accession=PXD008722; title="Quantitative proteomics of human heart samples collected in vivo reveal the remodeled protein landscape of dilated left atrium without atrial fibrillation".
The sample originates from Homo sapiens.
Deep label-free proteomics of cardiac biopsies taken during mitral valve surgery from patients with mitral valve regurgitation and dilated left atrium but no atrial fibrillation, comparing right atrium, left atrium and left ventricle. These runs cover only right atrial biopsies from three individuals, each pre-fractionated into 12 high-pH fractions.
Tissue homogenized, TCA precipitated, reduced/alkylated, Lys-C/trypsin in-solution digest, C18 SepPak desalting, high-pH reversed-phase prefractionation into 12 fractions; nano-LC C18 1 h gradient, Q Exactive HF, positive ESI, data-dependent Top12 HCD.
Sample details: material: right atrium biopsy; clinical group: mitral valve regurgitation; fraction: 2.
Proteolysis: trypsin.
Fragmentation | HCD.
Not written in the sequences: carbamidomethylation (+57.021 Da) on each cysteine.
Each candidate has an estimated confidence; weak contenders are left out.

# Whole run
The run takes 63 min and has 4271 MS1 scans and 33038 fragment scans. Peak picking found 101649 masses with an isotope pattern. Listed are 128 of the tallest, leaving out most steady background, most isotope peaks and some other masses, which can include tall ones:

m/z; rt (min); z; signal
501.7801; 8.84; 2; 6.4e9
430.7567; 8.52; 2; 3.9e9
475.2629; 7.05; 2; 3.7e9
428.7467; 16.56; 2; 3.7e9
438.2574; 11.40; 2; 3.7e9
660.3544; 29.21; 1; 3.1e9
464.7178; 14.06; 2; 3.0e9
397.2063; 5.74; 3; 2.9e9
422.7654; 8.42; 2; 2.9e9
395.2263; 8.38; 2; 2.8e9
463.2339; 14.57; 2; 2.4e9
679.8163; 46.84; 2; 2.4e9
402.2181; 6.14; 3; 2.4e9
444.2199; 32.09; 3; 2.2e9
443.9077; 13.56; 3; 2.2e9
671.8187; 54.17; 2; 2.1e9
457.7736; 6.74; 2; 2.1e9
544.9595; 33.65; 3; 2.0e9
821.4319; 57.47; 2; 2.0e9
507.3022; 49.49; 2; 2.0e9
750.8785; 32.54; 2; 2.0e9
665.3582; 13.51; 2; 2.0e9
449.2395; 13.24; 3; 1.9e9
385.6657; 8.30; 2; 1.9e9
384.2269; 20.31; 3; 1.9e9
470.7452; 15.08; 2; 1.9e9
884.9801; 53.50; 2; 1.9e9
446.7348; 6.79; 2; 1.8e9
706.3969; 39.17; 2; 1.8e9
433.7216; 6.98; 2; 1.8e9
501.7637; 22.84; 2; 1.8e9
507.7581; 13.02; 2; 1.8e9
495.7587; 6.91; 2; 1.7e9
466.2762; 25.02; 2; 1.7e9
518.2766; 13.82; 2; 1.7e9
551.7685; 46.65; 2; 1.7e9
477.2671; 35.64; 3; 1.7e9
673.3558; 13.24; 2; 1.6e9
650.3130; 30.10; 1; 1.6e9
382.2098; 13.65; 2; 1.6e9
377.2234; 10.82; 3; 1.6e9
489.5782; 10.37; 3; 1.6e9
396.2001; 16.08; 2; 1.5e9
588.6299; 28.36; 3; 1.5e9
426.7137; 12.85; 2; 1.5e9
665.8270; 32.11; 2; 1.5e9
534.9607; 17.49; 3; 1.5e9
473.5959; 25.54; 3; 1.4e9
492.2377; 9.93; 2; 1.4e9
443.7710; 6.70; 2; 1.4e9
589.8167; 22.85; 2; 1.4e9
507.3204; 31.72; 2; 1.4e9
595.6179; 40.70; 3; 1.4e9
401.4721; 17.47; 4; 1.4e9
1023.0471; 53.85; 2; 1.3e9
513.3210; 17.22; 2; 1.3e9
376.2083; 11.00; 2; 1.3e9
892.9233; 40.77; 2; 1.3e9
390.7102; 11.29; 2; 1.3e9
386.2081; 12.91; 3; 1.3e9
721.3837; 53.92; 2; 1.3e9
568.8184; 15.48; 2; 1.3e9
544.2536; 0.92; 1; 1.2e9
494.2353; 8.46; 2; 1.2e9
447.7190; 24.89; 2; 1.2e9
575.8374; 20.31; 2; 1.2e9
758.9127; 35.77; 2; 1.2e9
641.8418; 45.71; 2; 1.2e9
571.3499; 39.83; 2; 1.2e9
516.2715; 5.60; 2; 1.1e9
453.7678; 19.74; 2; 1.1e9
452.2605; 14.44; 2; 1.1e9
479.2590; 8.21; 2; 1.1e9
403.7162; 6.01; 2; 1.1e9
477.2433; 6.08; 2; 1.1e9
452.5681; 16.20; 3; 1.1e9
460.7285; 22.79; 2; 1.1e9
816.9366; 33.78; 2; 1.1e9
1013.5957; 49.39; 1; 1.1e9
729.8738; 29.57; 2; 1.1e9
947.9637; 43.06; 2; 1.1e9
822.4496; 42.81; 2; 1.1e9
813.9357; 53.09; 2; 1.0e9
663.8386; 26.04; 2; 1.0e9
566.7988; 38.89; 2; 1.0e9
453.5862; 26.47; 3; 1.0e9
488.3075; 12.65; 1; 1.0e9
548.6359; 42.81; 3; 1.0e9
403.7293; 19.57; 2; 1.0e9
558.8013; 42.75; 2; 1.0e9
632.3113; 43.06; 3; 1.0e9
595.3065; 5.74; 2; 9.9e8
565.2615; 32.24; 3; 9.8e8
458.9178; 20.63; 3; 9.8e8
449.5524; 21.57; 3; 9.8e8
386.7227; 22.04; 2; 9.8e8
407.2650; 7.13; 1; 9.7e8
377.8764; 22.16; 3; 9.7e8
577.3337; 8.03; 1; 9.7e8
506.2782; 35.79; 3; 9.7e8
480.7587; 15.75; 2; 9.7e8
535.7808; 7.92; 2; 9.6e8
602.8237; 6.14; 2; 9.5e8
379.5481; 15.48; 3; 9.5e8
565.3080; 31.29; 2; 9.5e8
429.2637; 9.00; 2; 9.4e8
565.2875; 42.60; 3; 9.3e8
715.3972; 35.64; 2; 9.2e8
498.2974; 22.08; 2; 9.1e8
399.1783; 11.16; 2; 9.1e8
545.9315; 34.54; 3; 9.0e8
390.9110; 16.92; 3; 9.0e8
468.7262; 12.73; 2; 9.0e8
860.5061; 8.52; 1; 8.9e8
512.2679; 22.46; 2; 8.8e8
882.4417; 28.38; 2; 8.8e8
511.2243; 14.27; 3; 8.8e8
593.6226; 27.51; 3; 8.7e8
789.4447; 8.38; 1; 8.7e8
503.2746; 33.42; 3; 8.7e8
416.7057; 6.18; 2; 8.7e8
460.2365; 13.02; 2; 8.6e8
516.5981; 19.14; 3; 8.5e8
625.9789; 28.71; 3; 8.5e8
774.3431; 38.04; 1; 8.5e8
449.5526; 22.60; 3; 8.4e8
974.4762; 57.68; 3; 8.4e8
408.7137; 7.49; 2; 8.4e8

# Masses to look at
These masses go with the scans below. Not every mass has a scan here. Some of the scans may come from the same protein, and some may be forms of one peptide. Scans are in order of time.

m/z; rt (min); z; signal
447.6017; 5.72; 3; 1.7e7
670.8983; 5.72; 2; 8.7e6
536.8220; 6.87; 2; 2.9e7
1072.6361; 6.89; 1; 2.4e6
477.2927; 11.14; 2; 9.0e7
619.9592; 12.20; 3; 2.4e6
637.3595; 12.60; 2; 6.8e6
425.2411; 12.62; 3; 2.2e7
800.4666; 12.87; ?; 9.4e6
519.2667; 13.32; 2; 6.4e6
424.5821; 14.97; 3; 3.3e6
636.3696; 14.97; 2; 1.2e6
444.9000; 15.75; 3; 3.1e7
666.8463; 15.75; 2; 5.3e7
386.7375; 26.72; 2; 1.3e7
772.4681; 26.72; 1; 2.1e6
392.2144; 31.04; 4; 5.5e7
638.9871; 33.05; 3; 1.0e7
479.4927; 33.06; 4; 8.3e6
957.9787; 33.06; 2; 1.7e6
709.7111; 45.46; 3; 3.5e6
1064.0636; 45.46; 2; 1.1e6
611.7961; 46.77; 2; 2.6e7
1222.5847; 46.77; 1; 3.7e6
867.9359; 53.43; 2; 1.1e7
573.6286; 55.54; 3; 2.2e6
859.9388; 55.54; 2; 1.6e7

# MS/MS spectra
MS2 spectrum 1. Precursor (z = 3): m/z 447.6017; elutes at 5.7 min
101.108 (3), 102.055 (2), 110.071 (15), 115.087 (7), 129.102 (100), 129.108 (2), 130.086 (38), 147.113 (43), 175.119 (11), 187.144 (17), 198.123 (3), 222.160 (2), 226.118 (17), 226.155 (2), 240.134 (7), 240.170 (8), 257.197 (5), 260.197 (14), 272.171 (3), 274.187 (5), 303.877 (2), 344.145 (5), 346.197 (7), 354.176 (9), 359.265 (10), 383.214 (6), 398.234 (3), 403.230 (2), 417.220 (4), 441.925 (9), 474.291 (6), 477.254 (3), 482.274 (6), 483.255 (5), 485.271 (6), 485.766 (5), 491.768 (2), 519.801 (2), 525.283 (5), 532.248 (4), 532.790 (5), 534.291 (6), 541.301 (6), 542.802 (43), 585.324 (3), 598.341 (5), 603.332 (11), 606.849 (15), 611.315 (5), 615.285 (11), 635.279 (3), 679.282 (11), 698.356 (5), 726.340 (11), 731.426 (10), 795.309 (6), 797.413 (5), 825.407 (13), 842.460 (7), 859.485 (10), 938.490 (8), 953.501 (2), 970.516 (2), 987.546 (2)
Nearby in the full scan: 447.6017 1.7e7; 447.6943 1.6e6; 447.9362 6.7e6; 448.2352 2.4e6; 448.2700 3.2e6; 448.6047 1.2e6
Interpreted peaks: 101.108 a1 | 102.055 immonium E | 129.102 b2 2+ | 130.086 y1-NH3 | 147.113 y1 | 198.123 internal PQ-CO | 226.118 internal PQ | 226.155 internal KP | 240.170 b2-NH3 | 257.197 b2 | 260.197 y2 | 344.145 internal EDV | 354.176 internal PQQ | 359.265 y3 | 441.925 precursor-NH3 3+ | 474.291 y4 | 482.274 internal KPQQ | 483.255 b8-NH3 2+ | 485.271 y8-H2O 2+ | 485.766 y8-NH3 2+ | 491.768 b8 2+ | 532.790 b9-NH3 2+ | 534.291 y9-NH3 2+ | 541.301 b9 2+ | 542.802 y9 2+ | 585.324 y5-H2O | 598.341 y10-NH3 2+ | 603.332 y5 | 606.849 y10 2+ | 611.315 internal PQQKE | 726.340 internal PQQKED | 731.426 y6 | 842.460 y7-NH3 | 859.485 y7 | 970.516 y8-NH3 | 987.546 y8
ID: KKPQQKEDVLK
Confidence: confident, 99%
Source protein: Dystrophin (DMD, P11532)

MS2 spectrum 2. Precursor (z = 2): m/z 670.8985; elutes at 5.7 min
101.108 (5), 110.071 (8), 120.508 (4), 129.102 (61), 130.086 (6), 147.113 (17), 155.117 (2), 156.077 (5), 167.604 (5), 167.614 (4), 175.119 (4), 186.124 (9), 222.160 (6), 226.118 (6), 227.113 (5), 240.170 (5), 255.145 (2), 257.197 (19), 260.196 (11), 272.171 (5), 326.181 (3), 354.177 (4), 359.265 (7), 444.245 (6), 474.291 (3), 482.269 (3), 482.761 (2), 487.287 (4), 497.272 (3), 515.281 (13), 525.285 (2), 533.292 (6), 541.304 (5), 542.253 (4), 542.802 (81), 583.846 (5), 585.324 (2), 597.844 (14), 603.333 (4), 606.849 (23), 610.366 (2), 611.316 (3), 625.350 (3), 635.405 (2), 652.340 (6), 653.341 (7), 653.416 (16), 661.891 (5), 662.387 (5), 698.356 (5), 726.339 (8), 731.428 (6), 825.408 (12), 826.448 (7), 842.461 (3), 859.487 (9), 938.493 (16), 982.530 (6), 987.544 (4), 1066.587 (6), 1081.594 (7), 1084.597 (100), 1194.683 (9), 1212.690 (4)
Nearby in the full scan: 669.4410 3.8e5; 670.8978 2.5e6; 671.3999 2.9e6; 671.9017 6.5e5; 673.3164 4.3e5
Same neutral mass as scan 1, at another charge and at about the same time. Shared peaks include that scan's y3, y4, y5, y6, y7, y8, y9 2+ and y10 2+.
Interpreted peaks: 101.108 a1 | 129.102 y1-H2O | 130.086 y1-NH3 | 147.113 y1 | 226.118 internal PQ | 240.170 b2-NH3 | 257.197 b2 | 260.196 y2 | 354.177 internal PQQ | 359.265 y3 | 474.291 y4 | 482.269 internal KPQQ | 482.761 b8-H2O 2+ | 541.304 b9 2+ | 542.802 y9 2+ | 585.324 y5-H2O | 597.844 b10 2+ | 603.333 y5 | 606.849 y10 2+ | 610.366 b5 | 611.316 internal PQQKE | 661.891 precursor-H2O 2+ | 662.387 precursor-NH3 2+ | 726.339 internal PQQKED | 731.428 y6 | 842.461 y7-NH3 | 859.487 y7 | 982.530 b8 | 987.544 y8 | 1066.587 y9-H2O | 1081.594 b9 | 1084.597 y9 | 1194.683 b10 | 1212.690 y10
ID: KKPQQKEDVLK
Confidence: confident, 99%
Source protein: Dystrophin (DMD, P11532)

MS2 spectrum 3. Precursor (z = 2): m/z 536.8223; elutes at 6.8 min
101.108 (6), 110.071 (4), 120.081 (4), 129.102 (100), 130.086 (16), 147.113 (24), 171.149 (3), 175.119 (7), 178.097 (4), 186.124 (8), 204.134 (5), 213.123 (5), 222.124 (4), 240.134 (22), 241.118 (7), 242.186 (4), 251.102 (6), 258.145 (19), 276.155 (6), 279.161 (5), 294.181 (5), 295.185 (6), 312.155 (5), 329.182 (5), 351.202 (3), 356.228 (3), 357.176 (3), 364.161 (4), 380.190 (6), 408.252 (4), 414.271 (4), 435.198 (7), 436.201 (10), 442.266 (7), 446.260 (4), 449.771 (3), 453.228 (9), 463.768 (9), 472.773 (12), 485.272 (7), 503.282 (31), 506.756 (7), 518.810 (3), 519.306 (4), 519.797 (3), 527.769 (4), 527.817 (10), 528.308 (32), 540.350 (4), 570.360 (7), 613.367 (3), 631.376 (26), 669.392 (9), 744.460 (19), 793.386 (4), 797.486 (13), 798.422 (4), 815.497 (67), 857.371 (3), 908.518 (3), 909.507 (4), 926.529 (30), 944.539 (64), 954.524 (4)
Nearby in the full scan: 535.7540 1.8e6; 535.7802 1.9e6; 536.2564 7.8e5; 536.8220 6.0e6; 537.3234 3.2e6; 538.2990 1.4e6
Interpreted peaks: 101.108 a1 | 129.102 y1-H2O | 130.086 y1-NH3 | 147.113 y1 | 186.124 internal KG | 240.134 b2-H2O | 241.118 b2-NH3 | 242.186 internal LK | 258.145 b2 | 276.155 y2 | 312.155 b3-NH3 | 329.182 b3 | 356.228 internal LKGG | 357.176 internal GGLE | 408.252 y8 2+ | 414.271 a4 | 442.266 b4 | 446.260 y4 | 463.768 b9 2+ | 472.773 y9 2+ | 485.272 y5-H2O | 503.282 y5 | 527.817 precursor-H2O 2+ | 528.308 precursor-NH3 2+ | 570.360 b5 | 613.367 y6-H2O | 631.376 y6 | 744.460 y7 | 797.486 b8 | 815.497 y8 | 908.518 b9-H2O | 909.507 b9-NH3 | 926.529 b9 | 944.539 y9
ID: KEALKGGLEK
Confidence: confident, 99%
Source protein: Dystrophin (DMD, P11532)

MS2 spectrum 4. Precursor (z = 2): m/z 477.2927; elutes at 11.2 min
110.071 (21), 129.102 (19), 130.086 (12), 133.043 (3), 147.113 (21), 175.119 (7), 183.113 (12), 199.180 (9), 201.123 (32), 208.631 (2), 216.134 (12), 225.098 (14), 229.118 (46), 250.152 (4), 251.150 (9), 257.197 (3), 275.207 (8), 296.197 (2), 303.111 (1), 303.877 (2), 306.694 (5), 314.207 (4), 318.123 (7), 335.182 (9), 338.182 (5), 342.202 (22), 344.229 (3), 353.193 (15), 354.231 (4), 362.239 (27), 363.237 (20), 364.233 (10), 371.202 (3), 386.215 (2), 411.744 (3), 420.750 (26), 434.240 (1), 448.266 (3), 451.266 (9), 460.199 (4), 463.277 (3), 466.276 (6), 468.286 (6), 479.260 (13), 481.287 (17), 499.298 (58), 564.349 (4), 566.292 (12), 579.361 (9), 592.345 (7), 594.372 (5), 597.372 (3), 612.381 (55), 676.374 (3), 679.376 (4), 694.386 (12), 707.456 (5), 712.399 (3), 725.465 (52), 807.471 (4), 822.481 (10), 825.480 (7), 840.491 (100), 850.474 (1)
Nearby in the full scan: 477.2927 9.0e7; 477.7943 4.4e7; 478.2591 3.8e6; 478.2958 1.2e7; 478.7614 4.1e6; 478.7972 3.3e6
Interpreted peaks: 110.071 immonium H | 129.102 y1-H2O | 130.086 y1-NH3 | 147.113 y1 | 201.123 a2 | 216.134 internal SK | 225.098 internal HS | 229.118 b2 | 250.152 y4 2+ | 251.150 internal IH | 257.197 y2-H2O | 275.207 y2 | 306.694 y5 2+ | 314.207 a3 | 335.182 internal HSK-H2O | 338.182 internal IHS | 342.202 b3 | 344.229 y3-H2O | 353.193 internal HSK | 354.231 y6-H2O 2+ | 362.239 y3 | 363.237 y6 2+ | 364.233 internal IIH | 411.744 y7-H2O 2+ | 420.750 y7 2+ | 451.266 internal IIHS | 466.276 internal IHSK | 468.286 precursor-H2O 2+ | 479.260 internal DIIH | 481.287 y4-H2O | 499.298 y4 | 564.349 a5 | 592.345 b5 | 594.372 y5-H2O | 612.381 y5 | 679.376 b6 | 707.456 y6-H2O | 725.465 y6 | 807.471 b7 | 822.481 y7-H2O | 840.491 y7
ID: IDIIHSKK
Confidence: confident, 99%
Source protein: Dystrophin (DMD, P11532)

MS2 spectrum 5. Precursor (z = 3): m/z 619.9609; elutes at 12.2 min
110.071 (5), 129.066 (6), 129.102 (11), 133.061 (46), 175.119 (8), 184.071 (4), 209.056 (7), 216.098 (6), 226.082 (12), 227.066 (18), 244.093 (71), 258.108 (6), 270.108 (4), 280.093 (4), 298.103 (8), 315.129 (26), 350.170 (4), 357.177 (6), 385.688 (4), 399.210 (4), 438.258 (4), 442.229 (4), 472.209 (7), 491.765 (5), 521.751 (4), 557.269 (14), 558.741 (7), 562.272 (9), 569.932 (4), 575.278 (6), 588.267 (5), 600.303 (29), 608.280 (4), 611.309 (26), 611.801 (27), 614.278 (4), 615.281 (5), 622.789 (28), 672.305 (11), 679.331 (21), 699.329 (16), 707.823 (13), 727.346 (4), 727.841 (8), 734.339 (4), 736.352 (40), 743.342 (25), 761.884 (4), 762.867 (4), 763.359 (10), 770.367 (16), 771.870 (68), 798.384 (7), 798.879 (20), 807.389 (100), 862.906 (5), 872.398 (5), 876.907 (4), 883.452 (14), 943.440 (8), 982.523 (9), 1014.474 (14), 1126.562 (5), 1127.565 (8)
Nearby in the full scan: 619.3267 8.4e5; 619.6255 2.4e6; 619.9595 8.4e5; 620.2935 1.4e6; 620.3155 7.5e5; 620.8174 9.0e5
Interpreted peaks: 110.071 immonium H | 129.102 y1-H2O | 216.098 a2 | 226.082 b2-H2O | 227.066 b2-NH3 | 244.093 b2 | 298.103 b3-NH3 | 315.129 b3 | 399.210 internal ANRG | 521.751 y8 2+ | 557.269 y9 2+ | 600.303 y4 | 614.278 y10-NH3 2+ | 622.789 y10 2+ | 679.331 y11 2+ | 727.346 y12-H2O 2+ | 727.841 y12-NH3 2+ | 736.352 y12 2+ | 762.867 y13-H2O 2+ | 763.359 y13-NH3 2+ | 771.870 y13 2+ | 798.384 y14-H2O 2+ | 798.879 y14-NH3 2+ | 807.389 y14 2+ | 862.906 y15-NH3 2+
ID: DQAANLMANRGDHCRK isolated at M+1
Confidence: confident, 99%
Source protein: Dystrophin (DMD, P11532)

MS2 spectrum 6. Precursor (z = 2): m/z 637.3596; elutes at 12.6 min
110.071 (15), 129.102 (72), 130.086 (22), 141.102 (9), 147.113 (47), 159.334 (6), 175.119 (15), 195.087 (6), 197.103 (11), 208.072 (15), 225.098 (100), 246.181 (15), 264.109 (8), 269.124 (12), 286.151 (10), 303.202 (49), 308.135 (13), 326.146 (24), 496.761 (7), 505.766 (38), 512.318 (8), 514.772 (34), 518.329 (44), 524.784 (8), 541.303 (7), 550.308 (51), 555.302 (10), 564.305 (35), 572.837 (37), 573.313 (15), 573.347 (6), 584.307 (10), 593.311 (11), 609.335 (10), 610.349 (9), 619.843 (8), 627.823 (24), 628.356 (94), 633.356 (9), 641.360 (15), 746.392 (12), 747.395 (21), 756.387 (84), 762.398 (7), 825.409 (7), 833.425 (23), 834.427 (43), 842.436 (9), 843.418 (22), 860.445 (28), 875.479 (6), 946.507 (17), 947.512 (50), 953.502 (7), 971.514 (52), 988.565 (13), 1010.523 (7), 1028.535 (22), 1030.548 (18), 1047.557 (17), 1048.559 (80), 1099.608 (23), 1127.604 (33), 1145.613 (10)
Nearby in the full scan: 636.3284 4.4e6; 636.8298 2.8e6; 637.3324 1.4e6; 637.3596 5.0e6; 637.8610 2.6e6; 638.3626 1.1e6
Interpreted peaks: 129.102 y1-H2O | 130.086 y1-NH3 | 147.113 y1 | 246.181 y2 | 269.124 b2-NH3 | 286.151 b2 | 303.202 y3 | 505.766 b9-H2O 2+ | 512.318 b4 | 514.772 b9 2+ | 518.329 y5 | 555.302 b10-H2O 2+ | 564.305 b10 2+ | 572.837 y10 2+ | 628.356 precursor-H2O 2+ | 633.356 y6 | 641.360 b5 | 756.387 b6 | 762.398 y7 | 825.409 b7-H2O | 843.418 b7 | 875.479 y8 | 953.502 b8-H2O | 971.514 b8 | 988.565 y9 | 1010.523 b9-H2O | 1028.535 b9 | 1099.608 a10 | 1127.604 b10
ID: ERLLEDSKGVK
Confidence: confident, 99%
Source protein: Dystrophin (DMD, P11532)
Probably mixed in: SHTLSHASYLR [z=2] - 175.119 y1 | 225.098 b2 | 326.146 b3 | 609.335 y5 | 746.392 y6 | 833.425 y7 | 946.507 y8 | 1047.557 y9

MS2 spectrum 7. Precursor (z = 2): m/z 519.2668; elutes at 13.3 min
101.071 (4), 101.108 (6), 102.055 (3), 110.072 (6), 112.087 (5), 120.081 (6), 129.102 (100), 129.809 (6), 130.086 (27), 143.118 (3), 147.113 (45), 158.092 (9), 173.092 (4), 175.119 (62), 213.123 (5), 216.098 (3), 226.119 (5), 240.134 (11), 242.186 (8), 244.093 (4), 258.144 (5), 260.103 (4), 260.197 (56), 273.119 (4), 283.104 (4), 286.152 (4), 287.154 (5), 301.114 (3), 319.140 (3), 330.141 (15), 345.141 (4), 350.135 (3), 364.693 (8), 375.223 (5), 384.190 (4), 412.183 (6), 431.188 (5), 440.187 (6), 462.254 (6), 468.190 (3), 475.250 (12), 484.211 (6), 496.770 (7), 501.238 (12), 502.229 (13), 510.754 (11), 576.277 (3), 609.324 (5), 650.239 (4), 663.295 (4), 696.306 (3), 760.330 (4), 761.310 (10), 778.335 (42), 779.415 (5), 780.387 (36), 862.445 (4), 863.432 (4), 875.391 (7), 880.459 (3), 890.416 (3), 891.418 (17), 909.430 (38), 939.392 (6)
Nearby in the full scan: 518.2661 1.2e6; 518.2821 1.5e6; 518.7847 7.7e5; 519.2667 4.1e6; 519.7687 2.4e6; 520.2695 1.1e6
Interpreted peaks: 101.108 a1 | 102.055 immonium E | 120.081 immonium F | 129.102 y1-H2O | 130.086 y1-NH3 | 147.113 y1 | 240.134 b2-H2O | 242.186 y2-H2O | 258.144 b2 | 260.197 y2 | 283.104 internal EGN-H2O | 301.114 internal EGN | 319.140 internal GNF | 350.135 internal FSD | 375.223 y3 | 412.183 b4-NH3 | 462.254 y4 | 510.754 precursor-NH3 2+ | 576.277 b5 | 609.324 y5 | 760.330 b7-H2O | 761.310 b7-NH3 | 778.335 b7 | 780.387 y7 | 891.418 b8 | 909.430 y8
ID: KEGNFSDLK
Confidence: confident, 99%
Source protein: Dystrophin (DMD, P11532)

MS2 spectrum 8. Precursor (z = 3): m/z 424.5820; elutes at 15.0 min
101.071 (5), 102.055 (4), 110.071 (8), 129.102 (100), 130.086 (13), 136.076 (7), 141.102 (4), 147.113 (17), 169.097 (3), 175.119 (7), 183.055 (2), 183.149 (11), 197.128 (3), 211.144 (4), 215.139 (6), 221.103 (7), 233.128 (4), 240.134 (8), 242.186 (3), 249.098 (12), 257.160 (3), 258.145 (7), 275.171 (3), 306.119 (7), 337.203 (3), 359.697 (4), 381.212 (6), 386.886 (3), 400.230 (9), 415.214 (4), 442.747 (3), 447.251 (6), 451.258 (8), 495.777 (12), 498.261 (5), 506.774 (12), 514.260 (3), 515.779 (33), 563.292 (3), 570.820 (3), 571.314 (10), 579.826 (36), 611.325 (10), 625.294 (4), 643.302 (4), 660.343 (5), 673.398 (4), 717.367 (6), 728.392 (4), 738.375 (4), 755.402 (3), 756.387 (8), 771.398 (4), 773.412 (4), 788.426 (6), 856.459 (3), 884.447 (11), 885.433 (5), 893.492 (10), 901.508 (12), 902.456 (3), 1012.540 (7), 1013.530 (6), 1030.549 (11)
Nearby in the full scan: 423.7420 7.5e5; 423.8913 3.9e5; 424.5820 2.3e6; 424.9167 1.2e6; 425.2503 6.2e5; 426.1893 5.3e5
Interpreted peaks: 101.071 immonium Q | 102.055 immonium E | 129.102 y1-H2O | 130.086 y1-NH3 | 147.113 y1 | 242.186 b2 | 257.160 y2-H2O | 258.145 y2-NH3 | 275.171 y2 | 337.203 y5 2+ | 386.886 y9 3+ | 442.747 b7 2+ | 451.258 y7 2+ | 506.774 y8-H2O 2+ | 514.260 internal EIDR | 515.779 y8 2+ | 570.820 y9-H2O 2+ | 571.314 y9-NH3 2+ | 579.826 y9 2+ | 673.398 y5 | 771.398 y6-NH3 | 788.426 y6 | 901.508 y7 | 1012.540 y8-H2O | 1013.530 y8-NH3 | 1030.549 y8
ID: IKEIDRELQK
Confidence: confident, 99%
Source protein: Dystrophin (DMD, P11532)

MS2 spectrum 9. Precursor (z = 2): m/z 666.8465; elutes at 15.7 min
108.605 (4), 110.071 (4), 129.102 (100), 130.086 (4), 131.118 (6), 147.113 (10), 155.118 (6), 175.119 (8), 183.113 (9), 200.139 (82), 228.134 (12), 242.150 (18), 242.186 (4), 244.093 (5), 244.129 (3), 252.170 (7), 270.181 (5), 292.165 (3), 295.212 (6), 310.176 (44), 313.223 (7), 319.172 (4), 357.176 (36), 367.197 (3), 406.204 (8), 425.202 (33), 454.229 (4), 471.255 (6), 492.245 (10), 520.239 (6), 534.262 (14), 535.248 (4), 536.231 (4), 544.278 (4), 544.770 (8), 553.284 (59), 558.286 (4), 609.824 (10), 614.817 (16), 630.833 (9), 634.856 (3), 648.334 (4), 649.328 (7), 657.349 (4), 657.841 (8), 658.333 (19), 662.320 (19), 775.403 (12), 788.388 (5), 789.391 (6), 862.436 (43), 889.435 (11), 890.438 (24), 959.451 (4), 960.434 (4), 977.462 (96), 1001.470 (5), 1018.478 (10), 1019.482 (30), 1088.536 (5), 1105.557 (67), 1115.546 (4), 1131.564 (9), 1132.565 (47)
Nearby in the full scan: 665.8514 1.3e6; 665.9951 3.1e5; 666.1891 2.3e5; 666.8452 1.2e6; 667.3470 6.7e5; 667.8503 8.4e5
Interpreted peaks: 175.119 y1 | 200.139 a2 | 228.134 b2 | 242.150 internal LQ | 242.186 internal IK | 244.129 internal KD | 319.172 y3 | 406.204 y4 | 454.229 b4-NH3 | 471.255 b4 | 534.262 y5 | 544.278 y10-H2O 2+ | 544.770 y10-NH3 2+ | 553.284 y10 2+ | 558.286 b5 | 609.824 y11 2+ | 657.841 precursor-H2O 2+ | 658.333 precursor-NH3 2+ | 662.320 y6 | 775.403 y7 | 862.436 y8 | 959.451 y9-H2O | 960.434 y9-NH3 | 977.462 y9 | 1088.536 y10-NH3 | 1105.557 y10
ID: NIKDSLQQSSGR
Confidence: confident, 99%
Source protein: Dystrophin (DMD, P11532)

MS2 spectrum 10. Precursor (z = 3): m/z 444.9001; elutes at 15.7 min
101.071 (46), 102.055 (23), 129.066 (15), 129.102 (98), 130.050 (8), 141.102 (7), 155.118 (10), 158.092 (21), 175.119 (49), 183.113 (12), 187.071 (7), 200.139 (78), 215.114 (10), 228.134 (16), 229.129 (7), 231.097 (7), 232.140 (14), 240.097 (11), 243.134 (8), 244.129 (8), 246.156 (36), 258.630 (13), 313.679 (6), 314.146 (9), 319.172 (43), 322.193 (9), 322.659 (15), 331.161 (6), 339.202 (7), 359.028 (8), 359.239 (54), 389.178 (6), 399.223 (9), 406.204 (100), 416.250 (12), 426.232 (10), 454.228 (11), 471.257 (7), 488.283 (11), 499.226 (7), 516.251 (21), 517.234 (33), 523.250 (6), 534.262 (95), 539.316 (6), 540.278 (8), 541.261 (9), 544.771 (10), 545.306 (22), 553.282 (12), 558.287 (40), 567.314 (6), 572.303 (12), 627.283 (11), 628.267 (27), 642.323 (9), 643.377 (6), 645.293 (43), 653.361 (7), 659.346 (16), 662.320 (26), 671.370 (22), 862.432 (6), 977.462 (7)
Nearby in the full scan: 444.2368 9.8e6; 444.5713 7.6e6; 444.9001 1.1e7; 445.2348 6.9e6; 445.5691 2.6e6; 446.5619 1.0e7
The same neutral mass as scan 9, at another charge and at about the same time. The peaks in common include that scan's y1, y3, y4, y5, y6, y8, y9 and y10 2+.
Interpreted peaks: 101.071 immonium Q | 158.092 y1-NH3 | 175.119 y1 | 200.139 a2 | 215.114 y2-NH3 | 228.134 b2 | 232.140 y2 | 244.129 internal KD | 258.630 y5-H2O 2+ | 319.172 y3 | 322.659 y6-H2O 2+ | 331.161 internal KDS | 339.202 b3-NH3 | 389.178 y4-NH3 | 406.204 y4 | 454.228 b4-NH3 | 471.257 b4 | 516.251 y5-H2O | 517.234 y5-NH3 | 534.262 y5 | 540.278 b5-H2O | 541.261 b5-NH3 | 544.771 y10-NH3 2+ | 553.282 y10 2+ | 558.287 b5 | 643.377 a6 | 645.293 y6-NH3 | 653.361 b6-H2O | 662.320 y6 | 671.370 b6 | 862.432 y8 | 977.462 y9
ID: NIKDSLQQSSGR
Confidence: confident, 99%
Source protein: Dystrophin (DMD, P11532)

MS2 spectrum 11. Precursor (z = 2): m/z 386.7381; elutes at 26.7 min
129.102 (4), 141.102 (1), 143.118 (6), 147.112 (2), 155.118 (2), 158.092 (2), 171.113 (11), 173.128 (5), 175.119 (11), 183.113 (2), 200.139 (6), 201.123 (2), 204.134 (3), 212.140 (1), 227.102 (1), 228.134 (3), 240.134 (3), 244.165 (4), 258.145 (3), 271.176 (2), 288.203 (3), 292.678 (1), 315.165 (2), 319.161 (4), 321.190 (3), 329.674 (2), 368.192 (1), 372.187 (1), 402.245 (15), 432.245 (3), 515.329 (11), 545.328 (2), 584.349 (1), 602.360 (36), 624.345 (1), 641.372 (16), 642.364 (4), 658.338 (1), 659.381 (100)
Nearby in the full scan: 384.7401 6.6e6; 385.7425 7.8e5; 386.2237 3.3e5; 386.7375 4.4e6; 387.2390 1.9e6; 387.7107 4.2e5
Interpreted peaks: 143.118 a2 | 158.092 y1-NH3 | 171.113 b2 | 173.128 internal SL-CO | 175.119 y1 | 183.113 internal SL-H2O | 200.139 internal LN-CO | 201.123 internal SL | 228.134 internal LN | 240.134 b3-H2O | 258.145 b3 | 271.176 y2-NH3 | 288.203 y2 | 292.678 y5-H2O 2+ | 315.165 internal SLN | 321.190 y6-H2O 2+ | 372.187 internal GSLN | 402.245 y3 | 515.329 y4 | 584.349 y5-H2O | 602.360 y5 | 641.372 y6-H2O | 659.381 y6
ID: LGSLNLR
Confidence: confident, 99%
Source protein: Dystrophin (DMD, P11532)

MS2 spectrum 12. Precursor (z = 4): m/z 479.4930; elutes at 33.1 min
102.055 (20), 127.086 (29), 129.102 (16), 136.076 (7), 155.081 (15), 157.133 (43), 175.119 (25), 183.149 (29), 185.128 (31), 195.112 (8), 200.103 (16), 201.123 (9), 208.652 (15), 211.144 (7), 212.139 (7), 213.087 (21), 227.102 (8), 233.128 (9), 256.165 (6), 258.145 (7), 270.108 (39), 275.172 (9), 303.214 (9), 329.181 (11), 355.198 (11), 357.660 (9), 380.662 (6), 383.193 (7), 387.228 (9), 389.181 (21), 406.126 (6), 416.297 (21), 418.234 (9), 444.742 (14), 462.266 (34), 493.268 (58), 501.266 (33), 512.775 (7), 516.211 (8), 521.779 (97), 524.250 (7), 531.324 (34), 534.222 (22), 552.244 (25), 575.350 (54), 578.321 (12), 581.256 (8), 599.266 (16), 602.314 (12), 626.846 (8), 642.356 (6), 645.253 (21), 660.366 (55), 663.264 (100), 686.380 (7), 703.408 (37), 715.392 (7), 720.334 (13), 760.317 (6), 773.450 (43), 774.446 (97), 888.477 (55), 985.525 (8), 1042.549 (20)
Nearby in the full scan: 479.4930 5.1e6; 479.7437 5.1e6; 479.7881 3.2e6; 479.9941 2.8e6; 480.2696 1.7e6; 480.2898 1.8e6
Interpreted peaks: 102.055 immonium E | 127.086 internal GP-CO | 155.081 internal GP | 175.119 y1 | 183.149 internal PL-CO | 208.652 y3 2+ | 211.144 internal PL | 212.139 b2-CH4SO | 213.087 internal PD | 227.102 internal EP | 270.108 internal GPD | 303.214 y2 | 329.181 y8 3+ | 380.662 b6 2+ | 383.193 internal LGPD | 387.228 y6 2+ | 406.126 internal M(ox)EE | 416.297 y3 | 418.234 y11 3+ | 444.742 y7 2+ | 493.268 y8 2+ | 512.775 y9-H2O 2+ | 516.211 b4-H2O | 521.779 y9 2+ | 531.324 y4 | 534.222 b4 | 578.321 y10 2+ | 599.266 b5-CH4SO | 626.846 y11 2+ | 642.356 y5-H2O | 645.253 b5-H2O | 660.366 y5 | 663.264 b5 | 760.317 b6 | 773.450 y6 | 888.477 y7 | 985.525 y8 | 1042.549 y9
ID: KM(ox)EEEPLGPDLEDLKR
Confidence: confident, 99%
Source protein: Dystrophin (DMD, P11532)
Probably mixed in: ALAQLSLSR [z=2] - 185.128 b2 | 256.165 b3 | 462.266 y4 | 575.350 y5 | 703.408 y6 | 774.446 y7

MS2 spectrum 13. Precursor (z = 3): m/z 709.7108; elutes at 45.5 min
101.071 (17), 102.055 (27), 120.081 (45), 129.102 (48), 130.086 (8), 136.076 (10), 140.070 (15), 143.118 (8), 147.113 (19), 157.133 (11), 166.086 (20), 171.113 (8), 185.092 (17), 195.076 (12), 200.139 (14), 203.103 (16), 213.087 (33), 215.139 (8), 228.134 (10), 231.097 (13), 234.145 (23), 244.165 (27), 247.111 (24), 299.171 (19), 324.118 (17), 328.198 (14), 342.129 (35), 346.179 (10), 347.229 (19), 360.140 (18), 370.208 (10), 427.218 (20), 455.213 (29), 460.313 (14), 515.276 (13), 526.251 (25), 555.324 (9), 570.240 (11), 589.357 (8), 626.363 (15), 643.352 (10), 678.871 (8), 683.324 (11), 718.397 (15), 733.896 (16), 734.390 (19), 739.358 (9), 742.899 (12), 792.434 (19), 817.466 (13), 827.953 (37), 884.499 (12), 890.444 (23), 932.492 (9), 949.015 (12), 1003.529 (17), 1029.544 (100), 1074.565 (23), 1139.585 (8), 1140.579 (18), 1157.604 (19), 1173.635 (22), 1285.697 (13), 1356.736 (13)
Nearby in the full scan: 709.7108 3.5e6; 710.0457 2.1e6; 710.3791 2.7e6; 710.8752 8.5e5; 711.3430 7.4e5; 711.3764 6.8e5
Interpreted peaks: 101.071 immonium Q | 102.055 a1 | 129.102 y1-H2O | 130.086 y1-NH3 | 143.118 internal AV-CO | 147.113 y1 | 171.113 internal AV | 200.139 internal AK | 203.103 a2 | 213.087 b2-H2O | 228.134 internal VQ | 231.097 b2 | 234.145 y2 | 299.171 internal AVQ | 328.198 internal QAK | 342.129 b3-H2O | 347.229 y3 | 360.140 b3 | 370.208 internal AVQA | 455.213 b4-H2O | 460.313 y4 | 515.276 y9 2+ | 526.251 b5-H2O | 570.240 internal PDVEE | 589.357 y5 | 643.352 y11 2+ | 678.871 y12 2+ | 683.324 internal PDVEEI | 718.397 y6 | 733.896 y13-H2O 2+ | 734.390 y13-NH3 2+ | 742.899 y13 2+ | 792.434 y14 2+ | 817.466 y7 | 827.953 y15 2+ | 884.499 y16 2+ | 932.492 y8 | 949.015 y17 2+ | 1029.544 y9 | 1139.585 y10-H2O | 1140.579 y10-NH3 | 1157.604 y10 | 1285.697 y11 | 1356.736 y12
ID: ETEIAVQAKQPDVEEILSK
Confidence: confident, 99%
Source protein: Dystrophin (DMD, P11532)

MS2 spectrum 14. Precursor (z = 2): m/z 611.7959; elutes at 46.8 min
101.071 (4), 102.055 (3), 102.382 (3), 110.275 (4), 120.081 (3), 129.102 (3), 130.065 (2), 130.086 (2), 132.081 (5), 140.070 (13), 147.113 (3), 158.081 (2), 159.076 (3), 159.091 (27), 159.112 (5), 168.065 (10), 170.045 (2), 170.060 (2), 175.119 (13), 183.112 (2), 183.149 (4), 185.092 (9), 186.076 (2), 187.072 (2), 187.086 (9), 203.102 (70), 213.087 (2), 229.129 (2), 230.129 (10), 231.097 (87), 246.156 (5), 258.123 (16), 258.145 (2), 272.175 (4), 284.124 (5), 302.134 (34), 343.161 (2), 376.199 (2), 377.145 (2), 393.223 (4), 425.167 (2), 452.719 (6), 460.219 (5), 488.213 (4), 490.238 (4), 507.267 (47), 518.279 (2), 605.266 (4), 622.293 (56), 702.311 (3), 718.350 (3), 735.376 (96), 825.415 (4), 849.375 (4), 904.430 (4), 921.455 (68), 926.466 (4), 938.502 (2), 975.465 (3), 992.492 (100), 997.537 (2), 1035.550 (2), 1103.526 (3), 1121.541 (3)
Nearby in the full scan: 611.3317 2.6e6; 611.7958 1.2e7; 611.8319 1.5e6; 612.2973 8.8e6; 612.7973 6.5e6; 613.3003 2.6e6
Interpreted peaks: 102.055 immonium E | 120.081 immonium F | 159.091 immonium W | 175.119 y1 | 203.102 a2 | 213.087 b2-H2O | 229.129 y2-NH3 | 230.129 internal AW-CO | 231.097 b2 | 246.156 y2 | 258.123 internal AW | 284.124 b3-H2O | 302.134 b3 | 343.161 internal LDN | 376.199 y3-NH3 | 377.145 internal DNF | 393.223 y3 | 452.719 y7-NH3 2+ | 460.219 a4 | 488.213 b4 | 490.238 y4-NH3 | 507.267 y4 | 605.266 y5-NH3 | 622.293 y5 | 718.350 y6-NH3 | 735.376 y6 | 904.430 y7-NH3 | 921.455 y7 | 975.465 y8-NH3 | 992.492 y8 | 1103.526 y9-H2O | 1121.541 y9
ID: TEAWLDNFAR
Confidence: confident, 99%
Source protein: Dystrophin (DMD, P11532)

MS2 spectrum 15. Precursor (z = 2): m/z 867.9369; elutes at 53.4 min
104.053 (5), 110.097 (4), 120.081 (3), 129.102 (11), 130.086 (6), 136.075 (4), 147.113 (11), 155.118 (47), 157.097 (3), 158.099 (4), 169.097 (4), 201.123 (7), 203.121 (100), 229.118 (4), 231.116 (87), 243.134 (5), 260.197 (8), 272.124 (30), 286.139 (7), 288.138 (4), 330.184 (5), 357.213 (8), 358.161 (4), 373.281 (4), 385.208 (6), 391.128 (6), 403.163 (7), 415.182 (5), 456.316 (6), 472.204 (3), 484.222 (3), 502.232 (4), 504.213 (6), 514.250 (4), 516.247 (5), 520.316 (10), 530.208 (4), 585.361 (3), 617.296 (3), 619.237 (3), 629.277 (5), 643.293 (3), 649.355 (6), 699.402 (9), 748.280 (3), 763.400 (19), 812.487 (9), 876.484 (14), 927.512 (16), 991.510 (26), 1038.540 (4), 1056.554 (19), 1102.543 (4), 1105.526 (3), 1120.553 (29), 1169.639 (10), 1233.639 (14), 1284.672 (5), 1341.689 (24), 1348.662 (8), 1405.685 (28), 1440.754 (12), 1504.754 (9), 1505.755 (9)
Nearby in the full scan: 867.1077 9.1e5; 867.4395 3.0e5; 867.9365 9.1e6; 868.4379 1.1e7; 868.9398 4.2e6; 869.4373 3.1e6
Interpreted peaks: 104.053 immonium M | 129.102 y1-H2O | 130.086 y1-NH3 | 147.113 y1 | 157.097 internal VG | 201.123 internal DL-CO | 203.121 a2 | 229.118 internal DL | 231.116 b2 | 243.134 internal LE | 260.197 y2 | 272.124 internal VGD | 286.139 internal GDL | 288.138 internal MVG | 330.184 b3 | 358.161 internal DLE | 373.281 y3 | 385.208 internal VGDL | 391.128 internal NEM(ox) | 403.163 internal MVGD | 415.182 internal GDLE | 456.316 y4-CH4SO | 472.204 internal EDIN | 484.222 b5-H2O | 502.232 b5 | 504.213 internal INEM(ox) | 520.316 y4 | 585.361 y5-CH4SO | 649.355 y5 | 699.402 y6-CH4SO | 763.400 y6 | 812.487 y7-CH4SO | 876.484 y7 | 927.512 y8-CH4SO | 991.510 y8 | 1056.554 y9-CH4SO | 1102.543 y9-H2O | 1120.553 y9 | 1169.639 y10-CH4SO | 1233.639 y10 | 1284.672 y11-CH4SO | 1341.689 y12-CH4SO | 1348.662 y11 | 1405.685 y12 | 1440.754 y13-CH4SO | 1504.754 y13 | 1505.755 y13 13C
ID: VMVGDLEDINEM(ox)IIK
Confidence: confident, 99%
Source protein: Dystrophin (DMD, P11532)

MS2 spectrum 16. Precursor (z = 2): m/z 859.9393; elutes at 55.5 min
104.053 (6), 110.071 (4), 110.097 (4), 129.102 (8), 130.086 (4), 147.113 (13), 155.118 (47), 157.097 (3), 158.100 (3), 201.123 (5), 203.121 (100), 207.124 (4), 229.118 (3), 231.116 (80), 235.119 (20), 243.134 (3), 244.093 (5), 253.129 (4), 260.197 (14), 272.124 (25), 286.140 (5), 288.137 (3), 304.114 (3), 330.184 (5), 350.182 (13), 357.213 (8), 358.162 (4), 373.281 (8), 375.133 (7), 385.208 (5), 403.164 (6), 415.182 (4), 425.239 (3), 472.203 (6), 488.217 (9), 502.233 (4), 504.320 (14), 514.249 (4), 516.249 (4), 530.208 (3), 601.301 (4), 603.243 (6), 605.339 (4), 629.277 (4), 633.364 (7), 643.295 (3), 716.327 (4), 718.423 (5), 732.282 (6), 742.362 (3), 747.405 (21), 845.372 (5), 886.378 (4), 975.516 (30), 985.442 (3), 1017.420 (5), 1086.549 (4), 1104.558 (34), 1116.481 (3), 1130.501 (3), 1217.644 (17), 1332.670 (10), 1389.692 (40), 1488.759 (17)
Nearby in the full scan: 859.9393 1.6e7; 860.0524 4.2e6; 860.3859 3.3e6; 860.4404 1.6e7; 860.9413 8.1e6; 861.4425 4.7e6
Against scan 15, the neutral mass is about 16.00 Da lighter. Shared peaks include that scan's b2, b3, b5, y1, y2 and y3. Moved by the same mass: that scan's y4 to 504.320, y5 to 633.364, y6 to 747.405, y8 to 975.516, y9 to 1104.558.
Interpreted peaks: 104.053 immonium M | 129.102 y1-H2O | 130.086 y1-NH3 | 147.113 y1 | 157.097 internal VG | 201.123 internal DL-CO | 203.121 a2 | 229.118 internal DL | 231.116 b2 | 243.134 internal LE | 244.093 internal NE | 260.197 y2 | 272.124 internal VGD | 286.140 internal GDL | 288.137 internal MVG | 330.184 b3 | 358.162 internal DLE | 373.281 y3 | 375.133 internal NEM | 385.208 internal VGDL | 403.164 internal MVGD | 415.182 internal GDLE | 472.203 internal EDIN | 488.217 internal INEM | 502.233 b5 | 504.320 y4 | 633.364 y5 | 747.405 y6 | 975.516 y8 | 1086.549 y9-H2O | 1104.558 y9 | 1217.644 y10 | 1332.670 y11 | 1389.692 y12 | 1488.759 y13
ID: VMVGDLEDINEMIIK
Confidence: confident, 99%
Source protein: Dystrophin (DMD, P11532)
Probably mixed in: TSDM(ox)GGYATCHDFTEAVIAALPHP [z=3] - 253.129 y2 | 304.114 b3 | 350.182 y3 | 605.339 y6 | 718.423 y7

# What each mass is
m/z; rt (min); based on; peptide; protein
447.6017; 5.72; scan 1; KKPQQKEDVLK; DMD
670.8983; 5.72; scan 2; KKPQQKEDVLK; DMD
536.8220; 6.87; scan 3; KEALKGGLEK; DMD
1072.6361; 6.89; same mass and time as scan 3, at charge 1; KEALKGGLEK; DMD
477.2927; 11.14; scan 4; IDIIHSKK; DMD
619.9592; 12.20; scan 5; DQAANLMANRGDHCRK isolated at M+1; DMD
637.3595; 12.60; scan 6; ERLLEDSKGVK; DMD
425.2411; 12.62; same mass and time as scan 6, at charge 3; ERLLEDSKGVK; DMD
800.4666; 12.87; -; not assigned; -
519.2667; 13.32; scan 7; KEGNFSDLK; DMD
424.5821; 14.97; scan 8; IKEIDRELQK; DMD
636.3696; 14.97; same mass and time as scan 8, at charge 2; IKEIDRELQK; DMD
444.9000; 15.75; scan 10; NIKDSLQQSSGR; DMD
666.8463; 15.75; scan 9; NIKDSLQQSSGR; DMD
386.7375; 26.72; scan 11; LGSLNLR; DMD
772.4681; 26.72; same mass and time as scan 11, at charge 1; LGSLNLR; DMD
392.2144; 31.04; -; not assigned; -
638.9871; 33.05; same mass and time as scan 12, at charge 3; KM(ox)EEEPLGPDLEDLKR; DMD
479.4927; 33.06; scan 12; KM(ox)EEEPLGPDLEDLKR; DMD
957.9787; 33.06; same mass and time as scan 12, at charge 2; KM(ox)EEEPLGPDLEDLKR; DMD
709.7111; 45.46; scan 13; ETEIAVQAKQPDVEEILSK; DMD
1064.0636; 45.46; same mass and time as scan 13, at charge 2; ETEIAVQAKQPDVEEILSK; DMD
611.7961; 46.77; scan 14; TEAWLDNFAR; DMD
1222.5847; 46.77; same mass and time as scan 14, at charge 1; TEAWLDNFAR; DMD
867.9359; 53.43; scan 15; VMVGDLEDINEM(ox)IIK; DMD
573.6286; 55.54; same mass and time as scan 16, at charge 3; VMVGDLEDINEMIIK; DMD
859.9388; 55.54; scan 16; VMVGDLEDINEMIIK; DMD

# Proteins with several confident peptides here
- Scans 1, 2, 3, 4, 5, 6, 7, 8, 9, 10, 11, 12, 13, 14, 15 and 16: 13 peptides of Dystrophin (DMD, P11532). These scans cover residues 473-488, 640-649, 752-760, 1149-1158, 1708-1718, 1736-1751, 1912-1921, 2040-2059, 2185-2191, 2367-2385, 2498-2512 and 2722-2732 of its 3685 residues.